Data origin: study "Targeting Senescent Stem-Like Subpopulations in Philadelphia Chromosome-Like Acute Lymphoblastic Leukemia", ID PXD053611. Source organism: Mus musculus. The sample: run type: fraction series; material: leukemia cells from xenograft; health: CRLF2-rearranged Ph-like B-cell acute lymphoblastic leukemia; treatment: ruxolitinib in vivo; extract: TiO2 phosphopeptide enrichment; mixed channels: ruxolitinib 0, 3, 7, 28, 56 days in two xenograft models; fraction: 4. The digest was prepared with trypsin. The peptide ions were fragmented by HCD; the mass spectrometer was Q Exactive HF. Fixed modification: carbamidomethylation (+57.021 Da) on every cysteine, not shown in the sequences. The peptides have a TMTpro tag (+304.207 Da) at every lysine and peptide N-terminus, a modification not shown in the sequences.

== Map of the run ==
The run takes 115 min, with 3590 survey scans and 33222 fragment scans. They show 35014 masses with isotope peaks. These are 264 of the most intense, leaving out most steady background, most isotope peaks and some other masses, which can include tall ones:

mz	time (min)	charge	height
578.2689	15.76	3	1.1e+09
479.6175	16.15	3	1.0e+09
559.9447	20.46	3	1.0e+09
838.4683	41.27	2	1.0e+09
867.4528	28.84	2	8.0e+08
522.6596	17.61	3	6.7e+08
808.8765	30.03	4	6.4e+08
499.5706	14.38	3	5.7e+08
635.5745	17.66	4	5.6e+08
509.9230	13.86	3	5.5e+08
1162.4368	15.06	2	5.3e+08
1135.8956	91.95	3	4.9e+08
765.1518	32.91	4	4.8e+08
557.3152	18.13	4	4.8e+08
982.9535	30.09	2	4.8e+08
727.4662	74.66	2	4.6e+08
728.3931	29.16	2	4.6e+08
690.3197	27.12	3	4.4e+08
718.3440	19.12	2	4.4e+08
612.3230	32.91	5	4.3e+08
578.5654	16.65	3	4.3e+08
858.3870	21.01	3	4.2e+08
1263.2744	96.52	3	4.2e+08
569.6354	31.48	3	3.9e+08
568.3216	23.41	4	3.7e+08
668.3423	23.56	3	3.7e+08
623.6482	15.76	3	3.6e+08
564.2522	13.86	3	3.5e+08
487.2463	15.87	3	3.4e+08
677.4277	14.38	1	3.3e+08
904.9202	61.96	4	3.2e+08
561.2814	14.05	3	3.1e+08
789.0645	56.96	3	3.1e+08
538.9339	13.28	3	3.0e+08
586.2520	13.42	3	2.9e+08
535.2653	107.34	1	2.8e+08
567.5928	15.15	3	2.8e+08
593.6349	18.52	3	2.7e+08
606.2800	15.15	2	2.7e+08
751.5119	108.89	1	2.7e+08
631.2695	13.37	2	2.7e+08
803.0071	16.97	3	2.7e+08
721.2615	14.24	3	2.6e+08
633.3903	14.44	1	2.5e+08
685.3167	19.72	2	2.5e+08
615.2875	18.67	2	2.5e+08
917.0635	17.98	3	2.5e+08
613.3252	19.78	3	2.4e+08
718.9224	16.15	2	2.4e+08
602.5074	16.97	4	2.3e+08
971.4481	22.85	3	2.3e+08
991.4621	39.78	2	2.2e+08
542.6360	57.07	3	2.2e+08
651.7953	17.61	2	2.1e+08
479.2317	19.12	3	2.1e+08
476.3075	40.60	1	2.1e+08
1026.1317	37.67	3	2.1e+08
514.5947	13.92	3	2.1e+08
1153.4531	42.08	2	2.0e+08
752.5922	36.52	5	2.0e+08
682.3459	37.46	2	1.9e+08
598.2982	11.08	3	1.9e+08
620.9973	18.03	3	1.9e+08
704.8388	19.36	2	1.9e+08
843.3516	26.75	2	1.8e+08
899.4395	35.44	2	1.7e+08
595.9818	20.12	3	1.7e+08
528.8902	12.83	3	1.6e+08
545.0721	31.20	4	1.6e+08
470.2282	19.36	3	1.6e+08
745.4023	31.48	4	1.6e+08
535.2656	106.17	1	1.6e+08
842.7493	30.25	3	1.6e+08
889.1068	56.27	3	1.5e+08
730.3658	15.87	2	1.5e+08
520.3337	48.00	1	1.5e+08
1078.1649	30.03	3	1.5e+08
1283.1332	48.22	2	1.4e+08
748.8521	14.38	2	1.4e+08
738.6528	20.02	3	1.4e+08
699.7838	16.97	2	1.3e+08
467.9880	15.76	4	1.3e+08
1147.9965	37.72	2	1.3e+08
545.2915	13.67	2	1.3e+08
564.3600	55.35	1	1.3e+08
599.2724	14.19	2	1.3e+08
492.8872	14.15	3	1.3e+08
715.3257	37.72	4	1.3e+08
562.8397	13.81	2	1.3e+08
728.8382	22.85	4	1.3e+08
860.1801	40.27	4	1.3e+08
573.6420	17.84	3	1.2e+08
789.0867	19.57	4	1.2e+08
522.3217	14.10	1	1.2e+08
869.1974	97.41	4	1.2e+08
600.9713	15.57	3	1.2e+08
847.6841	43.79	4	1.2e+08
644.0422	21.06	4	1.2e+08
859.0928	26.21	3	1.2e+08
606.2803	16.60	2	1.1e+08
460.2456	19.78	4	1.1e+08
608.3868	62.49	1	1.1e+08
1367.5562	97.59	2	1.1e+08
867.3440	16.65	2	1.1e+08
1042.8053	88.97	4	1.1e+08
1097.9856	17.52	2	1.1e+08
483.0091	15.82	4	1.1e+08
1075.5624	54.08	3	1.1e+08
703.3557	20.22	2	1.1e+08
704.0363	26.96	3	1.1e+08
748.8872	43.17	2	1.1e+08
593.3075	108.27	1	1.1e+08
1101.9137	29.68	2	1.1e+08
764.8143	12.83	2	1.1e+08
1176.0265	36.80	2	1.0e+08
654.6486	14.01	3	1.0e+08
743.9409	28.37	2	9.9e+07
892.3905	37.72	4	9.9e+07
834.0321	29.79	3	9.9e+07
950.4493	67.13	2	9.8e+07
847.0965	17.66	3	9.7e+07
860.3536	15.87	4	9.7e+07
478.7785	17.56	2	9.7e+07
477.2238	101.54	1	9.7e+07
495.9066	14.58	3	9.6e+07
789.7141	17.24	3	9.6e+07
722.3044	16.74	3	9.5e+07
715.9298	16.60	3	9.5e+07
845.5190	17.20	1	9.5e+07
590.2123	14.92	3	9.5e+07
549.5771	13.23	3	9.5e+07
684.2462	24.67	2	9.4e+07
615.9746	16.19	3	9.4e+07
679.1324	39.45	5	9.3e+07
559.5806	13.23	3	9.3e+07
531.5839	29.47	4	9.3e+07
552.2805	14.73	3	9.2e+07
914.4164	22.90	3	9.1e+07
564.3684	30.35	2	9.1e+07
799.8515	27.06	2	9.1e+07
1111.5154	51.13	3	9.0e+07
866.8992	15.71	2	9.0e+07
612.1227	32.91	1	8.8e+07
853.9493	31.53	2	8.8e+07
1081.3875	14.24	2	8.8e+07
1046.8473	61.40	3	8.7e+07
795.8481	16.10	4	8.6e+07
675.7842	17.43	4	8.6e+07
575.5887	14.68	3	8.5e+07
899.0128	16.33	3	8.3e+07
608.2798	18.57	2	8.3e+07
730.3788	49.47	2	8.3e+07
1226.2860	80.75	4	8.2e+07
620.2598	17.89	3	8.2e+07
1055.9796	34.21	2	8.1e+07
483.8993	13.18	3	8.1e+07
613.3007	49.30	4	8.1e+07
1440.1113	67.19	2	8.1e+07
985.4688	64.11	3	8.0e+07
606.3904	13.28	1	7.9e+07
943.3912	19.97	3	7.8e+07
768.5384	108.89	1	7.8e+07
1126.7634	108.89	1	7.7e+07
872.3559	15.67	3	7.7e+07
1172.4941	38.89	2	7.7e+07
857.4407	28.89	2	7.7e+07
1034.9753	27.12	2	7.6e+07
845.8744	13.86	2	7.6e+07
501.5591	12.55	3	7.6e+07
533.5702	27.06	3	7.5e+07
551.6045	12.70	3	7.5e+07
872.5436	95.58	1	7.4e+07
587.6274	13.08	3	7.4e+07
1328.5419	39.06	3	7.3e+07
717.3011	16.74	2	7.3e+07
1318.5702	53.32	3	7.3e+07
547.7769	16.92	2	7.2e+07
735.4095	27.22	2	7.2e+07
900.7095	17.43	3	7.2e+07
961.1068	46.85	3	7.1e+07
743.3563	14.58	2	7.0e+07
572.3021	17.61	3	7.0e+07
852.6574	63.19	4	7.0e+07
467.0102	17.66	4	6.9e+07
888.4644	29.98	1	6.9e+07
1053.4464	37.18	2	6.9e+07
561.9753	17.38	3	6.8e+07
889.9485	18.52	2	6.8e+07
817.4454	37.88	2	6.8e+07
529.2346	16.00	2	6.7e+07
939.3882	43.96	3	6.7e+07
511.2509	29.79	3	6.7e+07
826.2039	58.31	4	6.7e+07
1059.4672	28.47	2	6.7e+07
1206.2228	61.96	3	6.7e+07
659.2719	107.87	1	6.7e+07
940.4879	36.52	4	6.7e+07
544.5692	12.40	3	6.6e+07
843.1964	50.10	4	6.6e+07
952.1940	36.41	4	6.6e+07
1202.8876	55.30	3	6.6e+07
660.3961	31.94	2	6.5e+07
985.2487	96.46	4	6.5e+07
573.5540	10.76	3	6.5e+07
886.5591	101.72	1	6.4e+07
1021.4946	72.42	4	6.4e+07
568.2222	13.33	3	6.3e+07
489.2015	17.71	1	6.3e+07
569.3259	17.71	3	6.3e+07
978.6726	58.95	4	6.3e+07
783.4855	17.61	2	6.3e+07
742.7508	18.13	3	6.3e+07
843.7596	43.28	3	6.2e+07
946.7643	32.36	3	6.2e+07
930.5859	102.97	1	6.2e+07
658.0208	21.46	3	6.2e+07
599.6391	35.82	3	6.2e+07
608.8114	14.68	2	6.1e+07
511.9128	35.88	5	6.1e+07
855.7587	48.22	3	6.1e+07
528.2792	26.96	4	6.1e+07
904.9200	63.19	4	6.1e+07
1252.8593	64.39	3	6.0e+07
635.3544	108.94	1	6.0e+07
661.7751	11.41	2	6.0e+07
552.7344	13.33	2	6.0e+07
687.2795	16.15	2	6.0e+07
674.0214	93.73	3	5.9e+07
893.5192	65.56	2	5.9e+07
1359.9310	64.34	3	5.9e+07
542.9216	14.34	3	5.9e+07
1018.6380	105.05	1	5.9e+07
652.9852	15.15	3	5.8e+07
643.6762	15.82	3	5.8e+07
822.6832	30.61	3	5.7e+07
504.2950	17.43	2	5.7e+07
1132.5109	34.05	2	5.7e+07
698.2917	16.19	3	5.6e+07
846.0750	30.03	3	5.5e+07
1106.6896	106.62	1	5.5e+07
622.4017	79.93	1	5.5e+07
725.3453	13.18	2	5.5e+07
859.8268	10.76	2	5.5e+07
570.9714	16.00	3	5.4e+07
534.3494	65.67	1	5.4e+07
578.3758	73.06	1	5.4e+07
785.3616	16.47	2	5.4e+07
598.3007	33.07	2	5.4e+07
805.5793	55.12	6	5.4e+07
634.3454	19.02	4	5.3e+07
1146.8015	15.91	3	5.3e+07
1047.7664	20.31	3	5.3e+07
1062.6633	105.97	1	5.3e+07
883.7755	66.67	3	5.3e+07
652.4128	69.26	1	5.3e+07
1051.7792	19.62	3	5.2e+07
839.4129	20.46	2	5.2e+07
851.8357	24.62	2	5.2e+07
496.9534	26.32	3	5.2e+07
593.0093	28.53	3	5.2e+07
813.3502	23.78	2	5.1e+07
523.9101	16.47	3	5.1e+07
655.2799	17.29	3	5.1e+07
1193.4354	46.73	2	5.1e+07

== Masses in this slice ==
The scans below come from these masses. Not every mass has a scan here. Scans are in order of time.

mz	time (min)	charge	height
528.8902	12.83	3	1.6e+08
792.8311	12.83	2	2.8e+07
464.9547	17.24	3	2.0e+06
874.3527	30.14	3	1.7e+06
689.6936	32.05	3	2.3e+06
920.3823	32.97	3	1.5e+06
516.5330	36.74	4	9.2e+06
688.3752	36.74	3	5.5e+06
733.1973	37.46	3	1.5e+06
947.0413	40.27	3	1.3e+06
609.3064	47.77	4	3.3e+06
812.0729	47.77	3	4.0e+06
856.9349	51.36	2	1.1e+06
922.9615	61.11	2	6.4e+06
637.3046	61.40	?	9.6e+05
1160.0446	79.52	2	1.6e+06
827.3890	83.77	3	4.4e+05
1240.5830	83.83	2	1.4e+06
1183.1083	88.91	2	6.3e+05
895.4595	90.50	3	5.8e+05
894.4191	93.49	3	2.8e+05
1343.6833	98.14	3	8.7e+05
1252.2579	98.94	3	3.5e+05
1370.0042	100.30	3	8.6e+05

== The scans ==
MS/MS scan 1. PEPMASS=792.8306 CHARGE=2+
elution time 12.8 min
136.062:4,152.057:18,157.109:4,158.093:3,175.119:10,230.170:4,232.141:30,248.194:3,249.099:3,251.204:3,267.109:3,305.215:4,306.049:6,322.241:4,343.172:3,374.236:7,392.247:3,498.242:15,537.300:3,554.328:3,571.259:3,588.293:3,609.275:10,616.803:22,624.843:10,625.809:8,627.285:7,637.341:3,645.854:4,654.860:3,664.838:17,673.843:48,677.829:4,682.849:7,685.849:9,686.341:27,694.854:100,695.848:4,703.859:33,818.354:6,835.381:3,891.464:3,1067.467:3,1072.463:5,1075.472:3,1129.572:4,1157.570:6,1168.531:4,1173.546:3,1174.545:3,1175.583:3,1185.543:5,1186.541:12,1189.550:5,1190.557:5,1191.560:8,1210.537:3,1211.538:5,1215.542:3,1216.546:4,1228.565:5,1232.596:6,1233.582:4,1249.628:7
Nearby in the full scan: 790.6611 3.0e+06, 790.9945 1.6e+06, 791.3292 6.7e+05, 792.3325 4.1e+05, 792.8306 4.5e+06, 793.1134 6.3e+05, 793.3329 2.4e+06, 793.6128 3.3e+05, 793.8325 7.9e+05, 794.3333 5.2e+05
Ion assignments: y1 175.119; y2 232.141; y4 498.242; y5 627.285; y1-H2O 157.109; y1-NH3 158.093; y3-H2O 343.172; y5-H2O 609.275; b2-H3PO4 537.300; tag ion 305.215
Peptide: S[+79.9663]YS[+79.9663]REHEGR - more likely than not; SY[+79.9663]S[+79.9663]REHEGR - less likely; S[+79.9663]Y[+79.9663]SREHEGR - less likely

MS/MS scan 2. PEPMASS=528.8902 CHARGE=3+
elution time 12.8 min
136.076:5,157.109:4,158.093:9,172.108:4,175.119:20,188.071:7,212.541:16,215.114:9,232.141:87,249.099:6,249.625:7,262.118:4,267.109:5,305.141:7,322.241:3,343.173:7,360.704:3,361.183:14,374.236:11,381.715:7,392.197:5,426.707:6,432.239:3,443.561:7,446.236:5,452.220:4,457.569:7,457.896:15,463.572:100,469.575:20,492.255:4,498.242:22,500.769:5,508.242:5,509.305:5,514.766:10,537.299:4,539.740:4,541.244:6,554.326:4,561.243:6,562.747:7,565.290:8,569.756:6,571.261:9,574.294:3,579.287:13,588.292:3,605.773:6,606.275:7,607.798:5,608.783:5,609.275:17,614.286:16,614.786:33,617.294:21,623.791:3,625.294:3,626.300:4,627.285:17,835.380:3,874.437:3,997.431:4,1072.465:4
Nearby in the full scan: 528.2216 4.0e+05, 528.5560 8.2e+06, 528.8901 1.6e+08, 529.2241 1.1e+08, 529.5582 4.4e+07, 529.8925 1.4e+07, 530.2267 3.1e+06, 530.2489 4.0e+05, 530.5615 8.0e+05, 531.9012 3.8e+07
Ion assignments: y1 175.119; y2 232.141; y3 361.183; y4 498.242; y4²⁺ 249.625; y5 627.285; y6²⁺ 392.197; y1-H2O 157.109; y1-NH3 158.093; y2-NH3 215.114; y3-H2O 343.173; y5-H2O 609.275; y5-H2O²⁺ 305.141; y7-H3PO4²⁺ 426.707; y8-H3PO4²⁺ 508.242; b2-H3PO4 537.299; imm Y 136.076
Peptide: S[+79.9663]YS[+79.9663]REHEGR - almost certain

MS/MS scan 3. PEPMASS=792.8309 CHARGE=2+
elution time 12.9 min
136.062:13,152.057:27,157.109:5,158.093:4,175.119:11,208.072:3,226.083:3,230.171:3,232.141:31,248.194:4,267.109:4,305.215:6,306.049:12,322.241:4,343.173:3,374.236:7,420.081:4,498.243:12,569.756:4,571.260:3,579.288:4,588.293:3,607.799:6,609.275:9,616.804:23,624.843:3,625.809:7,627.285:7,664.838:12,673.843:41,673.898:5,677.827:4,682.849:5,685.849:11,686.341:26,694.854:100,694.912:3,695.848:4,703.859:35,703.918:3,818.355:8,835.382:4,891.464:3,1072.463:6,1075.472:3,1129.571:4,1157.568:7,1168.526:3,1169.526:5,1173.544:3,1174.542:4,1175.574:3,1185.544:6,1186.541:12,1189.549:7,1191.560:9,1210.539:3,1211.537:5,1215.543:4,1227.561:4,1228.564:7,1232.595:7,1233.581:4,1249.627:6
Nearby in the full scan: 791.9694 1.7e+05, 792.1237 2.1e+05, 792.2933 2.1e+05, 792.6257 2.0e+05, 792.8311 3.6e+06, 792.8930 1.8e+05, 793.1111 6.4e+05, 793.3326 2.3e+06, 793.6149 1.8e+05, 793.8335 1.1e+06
Ion assignments: y1 175.119; y2 232.141; y4 498.243; y5 627.285; y1-H2O 157.109; y1-NH3 158.093; y3-H2O 343.173; y5-H2O 609.275; tag ion 305.215
Peptide: S[+79.9663]YS[+79.9663]REHEGR - about even; S[+79.9663]Y[+79.9663]SREHEGR - less likely; SY[+79.9663]S[+79.9663]REHEGR - less likely

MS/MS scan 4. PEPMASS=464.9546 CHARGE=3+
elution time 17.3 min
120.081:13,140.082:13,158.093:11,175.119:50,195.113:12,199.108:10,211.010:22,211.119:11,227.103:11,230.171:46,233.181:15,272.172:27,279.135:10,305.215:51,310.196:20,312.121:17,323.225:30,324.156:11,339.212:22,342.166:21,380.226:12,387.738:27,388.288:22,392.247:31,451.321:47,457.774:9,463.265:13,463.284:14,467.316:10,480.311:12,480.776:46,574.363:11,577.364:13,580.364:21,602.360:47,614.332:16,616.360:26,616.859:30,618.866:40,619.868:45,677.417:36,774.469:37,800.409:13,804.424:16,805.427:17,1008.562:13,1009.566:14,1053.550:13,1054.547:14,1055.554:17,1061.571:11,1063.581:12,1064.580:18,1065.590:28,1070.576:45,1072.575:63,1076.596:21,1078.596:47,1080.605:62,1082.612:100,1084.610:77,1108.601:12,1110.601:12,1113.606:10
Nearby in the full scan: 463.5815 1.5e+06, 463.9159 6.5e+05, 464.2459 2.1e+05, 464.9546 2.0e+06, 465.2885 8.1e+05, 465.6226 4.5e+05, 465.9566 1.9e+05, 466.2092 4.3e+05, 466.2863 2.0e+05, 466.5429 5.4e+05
Ion assignments: y1 451.321; y2 580.364; y3 677.417; y3²⁺ 339.212; y4 774.469; y4²⁺ 387.738; b1 392.247; b2 463.284; b3²⁺ 310.196; b3-NH3 602.360; tag ion 305.215
Peptide: SARPPEK - almost certain

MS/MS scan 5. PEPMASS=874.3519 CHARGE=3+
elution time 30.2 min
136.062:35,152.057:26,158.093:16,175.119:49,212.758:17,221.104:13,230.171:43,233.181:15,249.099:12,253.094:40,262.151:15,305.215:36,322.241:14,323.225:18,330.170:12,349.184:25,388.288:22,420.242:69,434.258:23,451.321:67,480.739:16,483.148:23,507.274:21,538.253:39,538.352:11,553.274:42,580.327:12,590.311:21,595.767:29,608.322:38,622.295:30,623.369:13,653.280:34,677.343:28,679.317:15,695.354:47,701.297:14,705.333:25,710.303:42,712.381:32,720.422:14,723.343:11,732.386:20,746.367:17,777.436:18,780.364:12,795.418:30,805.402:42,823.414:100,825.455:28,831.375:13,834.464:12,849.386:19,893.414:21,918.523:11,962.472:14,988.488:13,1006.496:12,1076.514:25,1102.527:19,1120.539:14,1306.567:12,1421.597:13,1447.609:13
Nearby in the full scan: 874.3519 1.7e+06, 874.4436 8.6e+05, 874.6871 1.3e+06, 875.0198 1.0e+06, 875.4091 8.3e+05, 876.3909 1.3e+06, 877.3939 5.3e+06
Ion assignments: y1 175.119; y2 262.151; y3 349.184; y5 553.274; b1 420.242; b2 507.274; b3 608.322; b4 695.354; b5 823.414; b6²⁺ 480.739; b7²⁺ 538.253; b8²⁺ 595.767; b9²⁺ 653.280; b10²⁺ 710.303; y1-NH3 158.093; y6-H3PO4 622.295; y7-H3PO4 723.343; b3-H2O 590.311; b4-H2O 677.343; b5-H2O 805.402; b10-H2O²⁺ 701.297; a3 580.327; a5 795.418; int. HD 253.094; int. HDDD 483.148; tag ion 305.215
Peptide: DSTSQHDDDNIST[+79.9663]TS[+79.9663]GFSSR - about even; DSTSQHDDDNIS[+79.9663]TTS[+79.9663]GFSSR - about even

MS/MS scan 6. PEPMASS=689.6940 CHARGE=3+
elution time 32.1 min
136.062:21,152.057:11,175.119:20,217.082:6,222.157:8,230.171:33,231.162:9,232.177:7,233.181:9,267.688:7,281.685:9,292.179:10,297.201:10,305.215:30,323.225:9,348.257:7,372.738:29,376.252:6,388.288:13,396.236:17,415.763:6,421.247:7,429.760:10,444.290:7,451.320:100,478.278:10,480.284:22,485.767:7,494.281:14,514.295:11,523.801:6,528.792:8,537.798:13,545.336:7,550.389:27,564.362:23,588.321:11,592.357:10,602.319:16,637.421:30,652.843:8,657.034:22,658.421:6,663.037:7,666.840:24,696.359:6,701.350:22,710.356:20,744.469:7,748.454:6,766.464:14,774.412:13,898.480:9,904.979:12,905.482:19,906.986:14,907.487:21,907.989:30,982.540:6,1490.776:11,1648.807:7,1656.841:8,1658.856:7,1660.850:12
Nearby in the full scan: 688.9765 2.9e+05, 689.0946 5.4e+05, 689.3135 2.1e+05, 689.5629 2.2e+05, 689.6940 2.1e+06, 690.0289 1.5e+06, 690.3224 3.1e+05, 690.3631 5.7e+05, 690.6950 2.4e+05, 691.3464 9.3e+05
Ion assignments: y1 451.320; y2 550.389; y3 637.421; y4 766.464; y6 982.540; b1²⁺ 231.162; b2²⁺ 281.685; y4-H2O 748.454; b2-NH3 545.336; b3-NH3 658.421; b4-H3PO4 744.469; b4-H3PO4²⁺ 372.738; b5-H3PO4²⁺ 429.760; b6-H3PO4²⁺ 494.281; b7-H3PO4²⁺ 537.798; b8-H3PO4²⁺ 602.319; b9-H3PO4²⁺ 666.840; b10-H3PO4²⁺ 710.356; precursor-H3PO4³⁺ 657.034; int. ES 217.082; tag ion 305.215
Peptide: RTLS[+79.9663]NESEESVK - almost certain

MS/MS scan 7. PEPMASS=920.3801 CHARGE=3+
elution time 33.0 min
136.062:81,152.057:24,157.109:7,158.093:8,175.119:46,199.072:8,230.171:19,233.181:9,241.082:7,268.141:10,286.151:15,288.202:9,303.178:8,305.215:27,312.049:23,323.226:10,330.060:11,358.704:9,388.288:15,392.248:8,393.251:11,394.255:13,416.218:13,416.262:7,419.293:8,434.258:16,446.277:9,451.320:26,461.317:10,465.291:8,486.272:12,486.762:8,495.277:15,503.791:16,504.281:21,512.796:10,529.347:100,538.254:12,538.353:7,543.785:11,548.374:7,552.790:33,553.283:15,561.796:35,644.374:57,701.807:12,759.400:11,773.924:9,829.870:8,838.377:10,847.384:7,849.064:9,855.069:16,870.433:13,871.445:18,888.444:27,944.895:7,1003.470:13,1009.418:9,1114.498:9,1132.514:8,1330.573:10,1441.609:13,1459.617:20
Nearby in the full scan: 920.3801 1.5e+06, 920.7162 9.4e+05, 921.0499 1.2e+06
Ion assignments: y1 175.119; y2 303.178; y3 416.262; y4 529.347; y5 644.374; y6 759.400; y7 888.444; y8 1003.470; y9 1132.514; b1 461.317; y1-H2O 157.109; y1-NH3 158.093; y2-NH3 286.151; y7-H2O 870.433; y9-H2O 1114.498; y11-H3PO4 1330.573; y12-H3PO4 1459.617; b6-H3PO4²⁺ 495.277; b7-H3PO4²⁺ 552.790; tag ion 305.215
Peptide: RRTS[+79.9663]SDDES[+79.9663]EEDEDDLLQR - about even; RRTSS[+79.9663]DDES[+79.9663]EEDEDDLLQR - less likely; RRT[+79.9663]SSDDES[+79.9663]EEDEDDLLQR - less likely

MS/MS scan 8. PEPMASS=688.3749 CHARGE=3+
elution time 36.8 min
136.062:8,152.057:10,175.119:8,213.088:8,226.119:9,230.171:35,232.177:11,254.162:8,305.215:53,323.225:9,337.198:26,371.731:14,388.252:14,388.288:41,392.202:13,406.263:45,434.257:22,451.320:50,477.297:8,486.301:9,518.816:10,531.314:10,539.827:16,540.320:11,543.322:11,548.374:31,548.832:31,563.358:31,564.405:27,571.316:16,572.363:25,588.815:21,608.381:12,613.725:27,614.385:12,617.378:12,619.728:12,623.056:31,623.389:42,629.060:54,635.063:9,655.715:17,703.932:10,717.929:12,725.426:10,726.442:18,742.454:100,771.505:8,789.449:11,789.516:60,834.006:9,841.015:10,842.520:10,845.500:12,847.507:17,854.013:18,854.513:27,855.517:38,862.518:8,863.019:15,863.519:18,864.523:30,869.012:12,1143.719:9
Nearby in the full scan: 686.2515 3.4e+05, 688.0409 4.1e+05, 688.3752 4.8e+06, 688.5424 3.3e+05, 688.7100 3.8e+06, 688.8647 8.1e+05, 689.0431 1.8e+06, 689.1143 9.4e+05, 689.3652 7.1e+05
Ion assignments: y1 451.320; y2 564.405; y4 789.516; b1 406.263; y4-H2O 771.505; y7-H3PO4²⁺ 563.358; b4-H3PO4 742.454; b4-H3PO4²⁺ 371.731; b7-H3PO4²⁺ 588.815; precursor-H3PO4³⁺ 655.715; tag ion 305.215
Peptide: TPRT[+79.9663]PRT[+79.9663]PQLK - more likely than not; T[+79.9663]PRTPRT[+79.9663]PQLK - less likely

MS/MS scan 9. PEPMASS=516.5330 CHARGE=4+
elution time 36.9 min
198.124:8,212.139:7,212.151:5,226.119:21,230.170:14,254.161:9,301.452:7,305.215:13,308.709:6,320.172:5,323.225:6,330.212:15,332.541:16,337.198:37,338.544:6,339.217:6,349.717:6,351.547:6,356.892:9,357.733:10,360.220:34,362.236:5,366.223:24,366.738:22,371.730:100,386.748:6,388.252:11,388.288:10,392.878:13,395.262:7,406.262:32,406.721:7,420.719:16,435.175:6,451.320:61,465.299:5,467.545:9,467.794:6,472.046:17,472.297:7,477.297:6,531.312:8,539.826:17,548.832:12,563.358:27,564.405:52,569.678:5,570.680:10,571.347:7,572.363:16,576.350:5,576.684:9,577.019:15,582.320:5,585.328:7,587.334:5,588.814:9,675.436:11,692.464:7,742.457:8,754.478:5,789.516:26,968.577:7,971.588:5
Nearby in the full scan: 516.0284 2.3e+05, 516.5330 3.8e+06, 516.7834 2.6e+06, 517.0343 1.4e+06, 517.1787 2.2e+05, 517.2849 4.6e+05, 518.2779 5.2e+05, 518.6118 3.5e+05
Ion assignments: y1 451.320; y2 564.405; y3 692.464; y4 789.516; y4²⁺ 395.262; b1 406.262; b3²⁺ 330.212; b4²⁺ 420.719; y3-NH3 675.436; y4-NH3²⁺ 386.748; y7-H3PO4²⁺ 563.358; b4-H3PO4 742.457; b4-H3PO4²⁺ 371.730; b7-H3PO4²⁺ 588.814; int. PQ-CO 198.124; int. PQ 226.119; int. PR 254.161; int. PRT[+79.9663] 435.175; tag ion 305.215
Peptide: TPRT[+79.9663]PRT[+79.9663]PQLK - almost certain

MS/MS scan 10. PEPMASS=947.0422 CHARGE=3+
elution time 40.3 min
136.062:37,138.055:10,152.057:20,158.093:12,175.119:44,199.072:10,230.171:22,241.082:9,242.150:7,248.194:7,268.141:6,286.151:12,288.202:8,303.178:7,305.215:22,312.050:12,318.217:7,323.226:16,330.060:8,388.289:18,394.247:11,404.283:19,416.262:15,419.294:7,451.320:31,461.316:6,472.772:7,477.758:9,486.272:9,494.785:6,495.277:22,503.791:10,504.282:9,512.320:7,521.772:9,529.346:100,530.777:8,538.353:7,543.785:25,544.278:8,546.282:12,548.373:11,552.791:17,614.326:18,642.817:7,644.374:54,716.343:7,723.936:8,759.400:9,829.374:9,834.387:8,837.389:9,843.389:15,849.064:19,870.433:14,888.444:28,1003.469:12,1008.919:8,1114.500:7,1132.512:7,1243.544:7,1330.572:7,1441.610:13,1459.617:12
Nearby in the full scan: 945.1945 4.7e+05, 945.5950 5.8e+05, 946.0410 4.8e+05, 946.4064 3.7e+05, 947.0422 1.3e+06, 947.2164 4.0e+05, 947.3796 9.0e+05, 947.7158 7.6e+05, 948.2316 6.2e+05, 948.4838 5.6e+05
Ion assignments: y1 175.119; y2 303.178; y3 416.262; y4 529.346; y5 644.374; y6 759.400; y7 888.444; y8 1003.469; y9 1132.512; b1 461.316; y1-NH3 158.093; y2-NH3 286.151; y4-NH3 512.320; y7-H2O 870.433; y9-H2O 1114.500; y10-H2O 1243.544; y11-H3PO4 1330.572; y12-H3PO4 1459.617; b4-H3PO4²⁺ 394.247; tag ion 305.215
Peptide: RRTS[+79.9663]S[+79.9663]DDES[+79.9663]EEDEDDLLQR - about even; RRT[+79.9663]SS[+79.9663]DDES[+79.9663]EEDEDDLLQR - less likely

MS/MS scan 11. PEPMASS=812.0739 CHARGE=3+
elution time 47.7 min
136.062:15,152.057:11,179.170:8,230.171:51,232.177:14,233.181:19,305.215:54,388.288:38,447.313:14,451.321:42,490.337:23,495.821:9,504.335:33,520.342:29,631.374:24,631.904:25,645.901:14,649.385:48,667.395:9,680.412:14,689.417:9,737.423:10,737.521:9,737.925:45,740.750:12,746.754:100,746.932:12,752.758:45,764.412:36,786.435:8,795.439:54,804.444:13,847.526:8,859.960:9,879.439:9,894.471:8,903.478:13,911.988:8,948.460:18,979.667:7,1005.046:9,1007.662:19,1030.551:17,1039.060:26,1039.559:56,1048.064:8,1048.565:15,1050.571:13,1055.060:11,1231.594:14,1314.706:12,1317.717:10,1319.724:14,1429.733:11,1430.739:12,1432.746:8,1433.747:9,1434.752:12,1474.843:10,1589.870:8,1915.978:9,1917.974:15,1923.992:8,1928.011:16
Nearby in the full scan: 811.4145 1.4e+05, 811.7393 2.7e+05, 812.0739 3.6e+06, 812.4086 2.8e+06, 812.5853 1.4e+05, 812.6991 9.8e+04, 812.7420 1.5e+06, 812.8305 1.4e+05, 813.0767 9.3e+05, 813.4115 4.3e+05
Ion assignments: y1 451.321; b1 737.521; b2²⁺ 447.313; b3 1007.662; b3²⁺ 504.335; b5²⁺ 645.901; y2-H3PO4 520.342; y3-H3PO4 649.385; y4-H3PO4 764.412; y5-H3PO4 879.439; b3-NH3²⁺ 495.821; b6-H3PO4²⁺ 680.412; b7-H3PO4 1474.843; b7-H3PO4²⁺ 737.925; b8-H3PO4 1589.870; b8-H3PO4²⁺ 795.439; b9-H3PO4²⁺ 859.960; a3 979.667; tag ion 305.215
Peptide: KRNPWS[+79.9663]DDES[+79.9663]K - almost certain

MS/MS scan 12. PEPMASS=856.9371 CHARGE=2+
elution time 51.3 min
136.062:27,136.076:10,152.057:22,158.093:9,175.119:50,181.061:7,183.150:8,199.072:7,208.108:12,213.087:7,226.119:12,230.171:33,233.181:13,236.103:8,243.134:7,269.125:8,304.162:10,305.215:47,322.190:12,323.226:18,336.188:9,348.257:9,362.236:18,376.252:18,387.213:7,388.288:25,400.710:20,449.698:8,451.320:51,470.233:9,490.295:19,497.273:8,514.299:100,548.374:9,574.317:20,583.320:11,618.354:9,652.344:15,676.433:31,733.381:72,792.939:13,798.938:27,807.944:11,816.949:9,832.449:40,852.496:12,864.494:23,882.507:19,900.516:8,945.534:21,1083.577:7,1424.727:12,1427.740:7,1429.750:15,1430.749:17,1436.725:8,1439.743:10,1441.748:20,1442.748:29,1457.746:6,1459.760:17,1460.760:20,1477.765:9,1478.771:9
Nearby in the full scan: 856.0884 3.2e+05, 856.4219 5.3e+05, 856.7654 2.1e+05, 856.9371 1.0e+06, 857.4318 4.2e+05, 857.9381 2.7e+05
Ion assignments: y1 175.119; y2 304.162; y4 514.299; b1 362.236; b2 490.295; b3 618.354; b4 733.381; b5 832.449; b6 945.534; y1-NH3 158.093; y4-NH3 497.273; y5-H3PO4 583.320; y8-H3PO4 882.507; precursor-H3PO4²⁺ 807.944; tag ion 305.215
Peptide: GQQDVLSS[+79.9663]PLER - highly likely

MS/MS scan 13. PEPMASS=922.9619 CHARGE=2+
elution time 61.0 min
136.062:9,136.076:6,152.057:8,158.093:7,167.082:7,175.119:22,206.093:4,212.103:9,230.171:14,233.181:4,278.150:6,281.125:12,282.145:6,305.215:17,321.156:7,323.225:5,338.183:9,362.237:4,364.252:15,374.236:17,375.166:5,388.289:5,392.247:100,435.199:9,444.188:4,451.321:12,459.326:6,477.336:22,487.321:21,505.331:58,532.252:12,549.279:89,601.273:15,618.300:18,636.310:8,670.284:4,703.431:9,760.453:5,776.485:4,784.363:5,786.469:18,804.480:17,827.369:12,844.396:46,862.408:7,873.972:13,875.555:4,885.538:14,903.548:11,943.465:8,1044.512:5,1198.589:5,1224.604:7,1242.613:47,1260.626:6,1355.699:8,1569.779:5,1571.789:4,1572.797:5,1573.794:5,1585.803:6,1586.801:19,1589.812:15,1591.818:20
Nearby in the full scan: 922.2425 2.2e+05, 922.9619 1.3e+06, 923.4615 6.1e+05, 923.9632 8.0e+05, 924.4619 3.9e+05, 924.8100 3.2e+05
Ion assignments: y1 175.119; y2 338.183; y4 549.279; b1 392.247; b2 505.331; b4 703.431; b5 804.480; b6 903.548; y1-NH3 158.093; y2-NH3 321.156; y3-NH3 435.199; y4-NH3 532.252; y5-H3PO4 618.300; y7-H3PO4 844.396; y8-H3PO4 943.465; y9-H3PO4 1044.512; y11-H3PO4 1242.613; y12-H3PO4 1355.699; b2-H2O 487.321; b5-H2O 786.469; b6-H2O 885.538; a1 364.252; a2 477.336; a5 776.485; a6 875.555; precursor-H3PO4²⁺ 873.972; int. PN 212.103; int. PNY 375.166; imm Y 136.076; tag ion 305.215
Peptide: SLPTTVPES[+79.9663]PNYR - almost certain

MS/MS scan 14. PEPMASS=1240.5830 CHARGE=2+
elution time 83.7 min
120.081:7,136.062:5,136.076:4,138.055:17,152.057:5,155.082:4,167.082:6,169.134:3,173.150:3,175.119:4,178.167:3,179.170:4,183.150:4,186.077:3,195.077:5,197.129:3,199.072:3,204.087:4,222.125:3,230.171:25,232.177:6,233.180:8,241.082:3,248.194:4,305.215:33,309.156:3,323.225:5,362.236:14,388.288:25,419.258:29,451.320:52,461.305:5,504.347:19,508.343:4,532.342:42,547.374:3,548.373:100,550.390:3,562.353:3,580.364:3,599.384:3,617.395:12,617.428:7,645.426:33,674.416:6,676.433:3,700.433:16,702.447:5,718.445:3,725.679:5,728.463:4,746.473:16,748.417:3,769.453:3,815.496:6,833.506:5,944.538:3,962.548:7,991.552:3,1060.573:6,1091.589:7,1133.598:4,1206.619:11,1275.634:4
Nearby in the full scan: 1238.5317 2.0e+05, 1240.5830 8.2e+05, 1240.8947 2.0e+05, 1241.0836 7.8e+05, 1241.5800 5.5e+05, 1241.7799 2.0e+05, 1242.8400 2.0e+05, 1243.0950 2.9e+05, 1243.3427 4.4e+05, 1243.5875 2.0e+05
Ion assignments: y1 451.320; y2 548.373; b1 362.236; b2 419.258; b3 532.342; b4 645.426; b5 746.473; b6 833.506; b7 962.548; b8 1091.589; b9 1206.619; y3-H3PO4 617.395; y4-H3PO4 718.445; b5-H2O 728.463; b6-H2O 815.496; b7-H2O 944.538; b10-H3PO4 1275.634; a3 504.347; a4 617.428; imm F 120.081; tag ion 305.215
Peptide: GGLLTSEEDS[+79.9663]GFSTS[+79.9663]PK - more likely than not; GGLLTSEEDSGFS[+79.9663]TS[+79.9663]PK - less likely

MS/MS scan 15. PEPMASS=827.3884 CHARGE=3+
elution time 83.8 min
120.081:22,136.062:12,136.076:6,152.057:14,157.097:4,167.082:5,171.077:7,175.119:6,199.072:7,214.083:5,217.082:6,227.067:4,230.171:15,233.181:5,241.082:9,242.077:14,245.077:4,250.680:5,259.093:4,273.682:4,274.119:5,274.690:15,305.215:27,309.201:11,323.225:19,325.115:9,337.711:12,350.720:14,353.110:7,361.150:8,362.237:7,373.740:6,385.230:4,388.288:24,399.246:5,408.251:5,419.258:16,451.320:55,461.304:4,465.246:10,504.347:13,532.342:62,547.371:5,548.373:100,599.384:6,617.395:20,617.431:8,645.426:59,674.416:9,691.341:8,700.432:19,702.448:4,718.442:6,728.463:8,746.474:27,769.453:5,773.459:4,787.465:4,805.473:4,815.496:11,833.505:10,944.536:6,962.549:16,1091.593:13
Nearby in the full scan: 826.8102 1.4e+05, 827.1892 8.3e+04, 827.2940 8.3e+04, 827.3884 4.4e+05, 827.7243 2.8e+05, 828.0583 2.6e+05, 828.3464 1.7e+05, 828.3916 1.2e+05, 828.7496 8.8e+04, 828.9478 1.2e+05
Ion assignments: y1 451.320; y2 548.373; y2²⁺ 274.690; b1 362.237; b2 419.258; b3 532.342; b4 645.426; b5 746.474; b6 833.505; b7 962.549; b8 1091.593; y3-H3PO4 617.395; y3-H3PO4²⁺ 309.201; y4-H3PO4 718.442; y5-H3PO4 805.473; b5-H2O 728.463; b6-H2O 815.496; b7-H2O 944.536; a3 504.347; a4 617.431; int. SE-H2O 199.072; int. SE 217.082; int. ED-H2O 227.067; int. EE-H2O 241.082; int. ED 245.077; int. EE 259.093; imm F 120.081; tag ion 305.215
Peptide: GGLLTSEEDS[+79.9663]GFSTS[+79.9663]PK - highly likely; GGLLTSEEDSGFS[+79.9663]TS[+79.9663]PK - less likely

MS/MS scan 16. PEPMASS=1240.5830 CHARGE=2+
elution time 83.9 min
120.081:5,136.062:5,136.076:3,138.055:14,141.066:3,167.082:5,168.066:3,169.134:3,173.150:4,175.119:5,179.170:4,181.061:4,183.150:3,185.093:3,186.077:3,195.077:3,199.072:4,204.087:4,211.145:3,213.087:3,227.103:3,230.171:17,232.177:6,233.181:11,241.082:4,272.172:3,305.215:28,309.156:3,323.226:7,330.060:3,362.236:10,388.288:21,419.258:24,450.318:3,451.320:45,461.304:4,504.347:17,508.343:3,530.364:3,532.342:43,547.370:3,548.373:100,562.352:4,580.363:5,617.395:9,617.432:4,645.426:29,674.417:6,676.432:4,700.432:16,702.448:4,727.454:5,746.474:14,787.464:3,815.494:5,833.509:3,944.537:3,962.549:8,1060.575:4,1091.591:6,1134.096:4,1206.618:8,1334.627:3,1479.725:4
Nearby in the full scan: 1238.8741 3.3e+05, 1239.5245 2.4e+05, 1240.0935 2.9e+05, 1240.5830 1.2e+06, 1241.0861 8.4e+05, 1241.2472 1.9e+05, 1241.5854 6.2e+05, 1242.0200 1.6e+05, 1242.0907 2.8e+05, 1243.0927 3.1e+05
The same neutral mass as scan 15, at another charge and at about the same time. Recurring here: that scan's b3, b4, b5, b6, b7, b8, y1 and y2.
Ion assignments: y1 451.320; y2 548.373; b1 362.236; b2 419.258; b3 532.342; b4 645.426; b5 746.474; b6 833.509; b7 962.549; b8 1091.591; b9 1206.618; y2-H2O 530.364; y3-H3PO4 617.395; b6-H2O 815.494; b7-H2O 944.537; b12-H3PO4 1479.725; a3 504.347; a4 617.432; imm F 120.081; tag ion 305.215
Peptide: GGLLTSEEDS[+79.9663]GFSTS[+79.9663]PK - more likely than not; GGLLTSEEDSGFS[+79.9663]TS[+79.9663]PK - less likely; GGLLTSEEDSGFST[+79.9663]S[+79.9663]PK - less likely

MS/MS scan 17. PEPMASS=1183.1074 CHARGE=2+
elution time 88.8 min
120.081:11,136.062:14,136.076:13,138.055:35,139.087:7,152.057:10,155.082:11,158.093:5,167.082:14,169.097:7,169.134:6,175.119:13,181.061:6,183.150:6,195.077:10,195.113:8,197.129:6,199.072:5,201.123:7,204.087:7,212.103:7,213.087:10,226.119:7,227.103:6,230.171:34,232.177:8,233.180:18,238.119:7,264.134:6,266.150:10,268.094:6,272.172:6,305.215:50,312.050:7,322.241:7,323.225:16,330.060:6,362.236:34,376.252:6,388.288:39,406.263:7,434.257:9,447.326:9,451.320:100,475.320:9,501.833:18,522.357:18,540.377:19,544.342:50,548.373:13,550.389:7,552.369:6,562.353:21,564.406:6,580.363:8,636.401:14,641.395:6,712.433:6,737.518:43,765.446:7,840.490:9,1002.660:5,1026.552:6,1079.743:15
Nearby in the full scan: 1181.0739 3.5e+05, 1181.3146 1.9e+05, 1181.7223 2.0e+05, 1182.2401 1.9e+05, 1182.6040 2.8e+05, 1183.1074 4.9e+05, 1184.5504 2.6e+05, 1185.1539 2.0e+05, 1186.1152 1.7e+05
Ion assignments: y1 451.320; y2 522.357; y3 636.401; y4 765.446; b1 362.236; b2 475.320; b3-H3PO4 544.342; b4-H3PO4 641.395; b5-H3PO4 712.433; b6-H3PO4 840.490; b8-H3PO4 1026.552; a2 447.326; imm F 120.081; tag ion 305.215
Peptide: GLS[+79.9663]PAQADSQFLENAK at M+1 - highly likely; GLS[+79.9663]PAQADSQ[+0.9840]FLENAK - less likely

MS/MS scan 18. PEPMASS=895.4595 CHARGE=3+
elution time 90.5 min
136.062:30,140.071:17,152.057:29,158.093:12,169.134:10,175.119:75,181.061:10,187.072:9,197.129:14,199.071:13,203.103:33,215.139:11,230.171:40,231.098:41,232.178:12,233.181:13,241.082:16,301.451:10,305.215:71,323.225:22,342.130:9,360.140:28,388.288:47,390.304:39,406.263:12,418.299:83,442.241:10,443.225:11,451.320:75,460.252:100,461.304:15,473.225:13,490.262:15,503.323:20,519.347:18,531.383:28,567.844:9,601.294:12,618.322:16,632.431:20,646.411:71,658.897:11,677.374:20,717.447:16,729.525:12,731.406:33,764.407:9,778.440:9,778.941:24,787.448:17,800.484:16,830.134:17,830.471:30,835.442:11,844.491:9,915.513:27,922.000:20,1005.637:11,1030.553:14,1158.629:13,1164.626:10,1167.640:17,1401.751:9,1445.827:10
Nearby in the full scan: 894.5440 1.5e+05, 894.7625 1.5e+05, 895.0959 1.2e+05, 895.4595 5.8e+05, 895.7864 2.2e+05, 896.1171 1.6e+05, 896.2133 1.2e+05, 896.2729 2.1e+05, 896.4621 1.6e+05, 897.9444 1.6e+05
Ion assignments: y1 175.119; y4 460.252; y6 1005.637; y6²⁺ 503.323; y7²⁺ 567.844; b1 418.299; b2 531.383; b3 646.411; b4 717.447; y1-NH3 158.093; y4-H2O 442.241; y4-NH3 443.225; y9-H3PO4²⁺ 658.897; y10-H3PO4 1445.827; y11-H3PO4²⁺ 787.448; b5-H3PO4 800.484; b6-H3PO4 915.513; a1 390.304; tag ion 305.215
Peptide: ILDAT[+79.9663]DQES[+79.9663]LELKPTSR - highly likely

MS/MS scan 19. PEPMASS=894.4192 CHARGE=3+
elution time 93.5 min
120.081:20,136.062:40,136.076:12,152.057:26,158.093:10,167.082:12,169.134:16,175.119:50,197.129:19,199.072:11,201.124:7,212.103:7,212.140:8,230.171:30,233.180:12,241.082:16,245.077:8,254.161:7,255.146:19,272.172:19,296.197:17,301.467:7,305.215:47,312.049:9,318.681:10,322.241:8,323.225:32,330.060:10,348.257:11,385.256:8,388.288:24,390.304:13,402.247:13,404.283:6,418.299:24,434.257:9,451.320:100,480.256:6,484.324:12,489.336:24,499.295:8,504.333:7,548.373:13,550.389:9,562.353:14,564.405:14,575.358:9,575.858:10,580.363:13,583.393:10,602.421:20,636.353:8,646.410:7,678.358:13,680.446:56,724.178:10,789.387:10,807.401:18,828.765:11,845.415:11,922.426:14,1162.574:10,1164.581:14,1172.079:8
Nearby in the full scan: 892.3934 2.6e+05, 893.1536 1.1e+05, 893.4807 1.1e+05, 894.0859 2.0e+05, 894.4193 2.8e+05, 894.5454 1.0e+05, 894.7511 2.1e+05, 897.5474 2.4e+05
Ion assignments: y1 175.119; y3 402.247; y5 678.358; y6 807.401; y7 922.426; b1 418.299; b2 489.336; b3 602.421; y1-NH3 158.093; y6-H2O 789.387; b9-H3PO4²⁺ 575.358; a1 390.304; imm F 120.081; tag ion 305.215; b9-H3PO4²⁺ iso1 575.858
Peptide: IALPAPRGS[+79.9663]GTAS[+79.9663]DDEFENLR at M+1 - more likely than not; IALPAPRGS[+79.9663]GT[+79.9663]ASDDEFENLR at M+1 - less likely

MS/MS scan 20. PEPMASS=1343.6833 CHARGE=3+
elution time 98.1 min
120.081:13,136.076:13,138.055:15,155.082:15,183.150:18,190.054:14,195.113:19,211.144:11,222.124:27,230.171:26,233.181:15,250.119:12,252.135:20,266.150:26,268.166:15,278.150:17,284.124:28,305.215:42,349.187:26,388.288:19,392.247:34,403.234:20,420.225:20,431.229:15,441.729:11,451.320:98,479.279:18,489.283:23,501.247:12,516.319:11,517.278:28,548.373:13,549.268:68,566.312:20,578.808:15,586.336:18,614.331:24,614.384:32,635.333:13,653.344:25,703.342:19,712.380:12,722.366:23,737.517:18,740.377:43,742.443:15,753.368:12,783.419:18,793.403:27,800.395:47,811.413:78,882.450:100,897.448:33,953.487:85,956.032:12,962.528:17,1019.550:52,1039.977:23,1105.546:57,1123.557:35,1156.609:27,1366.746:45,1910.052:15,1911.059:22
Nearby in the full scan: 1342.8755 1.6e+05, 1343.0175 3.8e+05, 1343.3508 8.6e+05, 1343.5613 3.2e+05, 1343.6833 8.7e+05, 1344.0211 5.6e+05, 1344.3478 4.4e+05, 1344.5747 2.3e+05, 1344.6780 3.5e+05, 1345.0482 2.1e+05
Ion assignments: y1 451.320; y2 614.384; y3 742.443; y5 962.528; y6 1019.550; y7 1156.609; y7²⁺ 578.808; y9 1366.746; y14 1910.052; b1 392.247; b2 479.279; b3 566.312; b4 653.344; b5 740.377; b6 811.413; b7 882.450; b8 953.487; b4-H2O 635.333; b5-H2O 722.366; b6-H2O 793.403; b10-H3PO4 1123.557; a5 712.380; a6 783.419; int. PG 155.082; int. PL-CO 183.150; int. PP 195.113; int. PL 211.144; int. PPG 252.135; int. PPA 266.150; int. PLG 268.166; int. PAD 284.124; int. PPPG 349.187; int. PGPPA 420.225; int. PLGY 431.229; int. PPGPPA 517.278; int. PPAPAD 549.268; imm Y 136.076; tag ion 305.215; y14 iso1 1911.059
Peptide: SSSSSAAAST[+79.9663]PPPGPPAPADPLGYLPLHGGYQYK at M+2 - more likely than not; SSSSSAAAS[+79.9663]TPPPGPPAPADPLGYLPLHGGYQYK at M+2 - less likely

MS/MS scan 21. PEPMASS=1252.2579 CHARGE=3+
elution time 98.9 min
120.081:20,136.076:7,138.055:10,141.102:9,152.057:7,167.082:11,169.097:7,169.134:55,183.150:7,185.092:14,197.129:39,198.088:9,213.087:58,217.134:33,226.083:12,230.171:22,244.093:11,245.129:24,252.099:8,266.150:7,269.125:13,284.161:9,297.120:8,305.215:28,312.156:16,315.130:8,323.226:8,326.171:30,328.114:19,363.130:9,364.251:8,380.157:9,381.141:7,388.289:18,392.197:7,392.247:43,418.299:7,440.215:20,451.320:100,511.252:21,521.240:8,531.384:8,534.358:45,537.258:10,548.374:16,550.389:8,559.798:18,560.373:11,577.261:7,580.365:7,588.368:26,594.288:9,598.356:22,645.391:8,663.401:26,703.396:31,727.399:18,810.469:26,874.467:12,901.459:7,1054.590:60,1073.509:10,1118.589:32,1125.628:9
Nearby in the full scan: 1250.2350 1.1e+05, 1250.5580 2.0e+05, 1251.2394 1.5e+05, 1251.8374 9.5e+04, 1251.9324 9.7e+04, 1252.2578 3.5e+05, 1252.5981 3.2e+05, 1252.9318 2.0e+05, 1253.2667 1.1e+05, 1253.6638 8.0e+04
Ion assignments: y1 451.320; y2 598.356; y3 727.399; y4 874.467; y6 1118.589; y6²⁺ 559.798; b1 392.247; b3 588.368; b4 703.396; y2-CH4SO 534.358; y3-CH4SO 663.401; y4-CH4SO 810.469; y6-CH4SO 1054.590; y7-CH4SO 1125.628; b6-H3PO4 901.459; b8-H3PO4 1073.509; a1 364.251; a3 560.373; int. ENA-H2O 297.120; int. PVD 312.156; int. ENA 315.130; int. PVE 326.171; int. DPD 328.114; int. PFF 392.197; int. VQDP 440.215; int. PVENA 511.252; int. PFFE 521.240; imm F 120.081; tag ion 305.215
Peptide: SPVDES[+79.9663]GDEVQDPDVPVENATAPFFEM[+15.9949]K at M+1 - highly likely

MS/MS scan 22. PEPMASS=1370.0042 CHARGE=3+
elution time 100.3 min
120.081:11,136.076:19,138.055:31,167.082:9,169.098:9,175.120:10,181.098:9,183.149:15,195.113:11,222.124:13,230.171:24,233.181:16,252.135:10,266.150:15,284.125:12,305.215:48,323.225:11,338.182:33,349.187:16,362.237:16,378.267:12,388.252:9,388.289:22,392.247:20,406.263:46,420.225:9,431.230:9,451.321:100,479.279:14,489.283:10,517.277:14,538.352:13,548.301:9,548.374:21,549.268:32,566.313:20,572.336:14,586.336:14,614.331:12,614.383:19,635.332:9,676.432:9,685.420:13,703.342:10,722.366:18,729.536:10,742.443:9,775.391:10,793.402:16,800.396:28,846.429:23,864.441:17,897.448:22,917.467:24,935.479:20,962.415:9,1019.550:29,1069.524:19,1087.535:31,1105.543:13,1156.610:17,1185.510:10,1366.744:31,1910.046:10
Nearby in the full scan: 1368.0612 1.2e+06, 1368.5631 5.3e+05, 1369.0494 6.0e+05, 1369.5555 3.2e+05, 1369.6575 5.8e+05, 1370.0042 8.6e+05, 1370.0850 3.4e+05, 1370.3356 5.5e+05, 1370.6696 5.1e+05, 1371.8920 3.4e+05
Ion assignments: y1 451.321; y2 614.383; y3 742.443; y6 1019.550; y7 1156.610; y9 1366.744; y14 1910.046; b1 392.247; b2 479.279; b3 566.313; b7 962.415; b3-H2O 548.301; b4-H2O 635.332; b5-H3PO4 722.366; b6-H3PO4 793.402; b7-H3PO4 864.441; b8-H3PO4 935.479; int. PPG 252.135; int. PPA 266.150; int. PAD 284.125; int. PPPG 349.187; int. PGPPA 420.225; int. PLGY 431.230; int. PPGPPA 517.277; int. PPAPAD 549.268; imm Y 136.076; tag ion 305.215
Peptide: SSSSS[+79.9663]AAAST[+79.9663]PPPGPPAPADPLGYLPLHGGYQYK at M+1 - less likely; SSSS[+79.9663]SAAAST[+79.9663]PPPGPPAPADPLGYLPLHGGYQYK at M+1 - less likely; SSSSS[+79.9663]AAAS[+79.9663]TPPPGPPAPADPLGYLPLHGGYQYK at M+1 - less likely; SSSS[+79.9663]SAAAS[+79.9663]TPPPGPPAPADPLGYLPLHGGYQYK at M+1 - less likely

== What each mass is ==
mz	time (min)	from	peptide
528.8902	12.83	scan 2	S[+79.9663]YS[+79.9663]REHEGR
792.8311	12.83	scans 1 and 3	S[+79.9663]YS[+79.9663]REHEGR (site uncertain)
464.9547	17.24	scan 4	SARPPEK
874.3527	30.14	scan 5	DSTSQHDDDNIST[+79.9663]TS[+79.9663]GFSSR (site uncertain)
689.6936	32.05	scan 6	RTLS[+79.9663]NESEESVK
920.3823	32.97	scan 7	RRTS[+79.9663]SDDES[+79.9663]EEDEDDLLQR (site uncertain)
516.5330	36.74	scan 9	TPRT[+79.9663]PRT[+79.9663]PQLK
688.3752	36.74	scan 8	TPRT[+79.9663]PRT[+79.9663]PQLK (site uncertain)
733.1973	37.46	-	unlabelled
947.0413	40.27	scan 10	RRTS[+79.9663]S[+79.9663]DDES[+79.9663]EEDEDDLLQR (site uncertain)
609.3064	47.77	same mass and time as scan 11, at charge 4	KRNPWS[+79.9663]DDES[+79.9663]K
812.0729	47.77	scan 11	KRNPWS[+79.9663]DDES[+79.9663]K
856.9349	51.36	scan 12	GQQDVLSS[+79.9663]PLER
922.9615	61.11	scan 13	SLPTTVPES[+79.9663]PNYR
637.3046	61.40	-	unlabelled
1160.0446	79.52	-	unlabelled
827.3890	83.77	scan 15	GGLLTSEEDS[+79.9663]GFSTS[+79.9663]PK (site uncertain)
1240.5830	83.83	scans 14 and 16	GGLLTSEEDS[+79.9663]GFSTS[+79.9663]PK (site uncertain)
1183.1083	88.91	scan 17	GLS[+79.9663]PAQADSQFLENAK at M+1
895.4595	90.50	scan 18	ILDAT[+79.9663]DQES[+79.9663]LELKPTSR
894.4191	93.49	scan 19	IALPAPRGS[+79.9663]GTAS[+79.9663]DDEFENLR at M+1 (site uncertain)
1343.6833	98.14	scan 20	SSSSSAAAST[+79.9663]PPPGPPAPADPLGYLPLHGGYQYK at M+2 (site uncertain)
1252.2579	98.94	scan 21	SPVDES[+79.9663]GDEVQDPDVPVENATAPFFEM[+15.9949]K at M+1
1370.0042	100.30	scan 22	SSSSS[+79.9663]AAAST[+79.9663]PPPGPPAPADPLGYLPLHGGYQYK at M+1 (only a guess)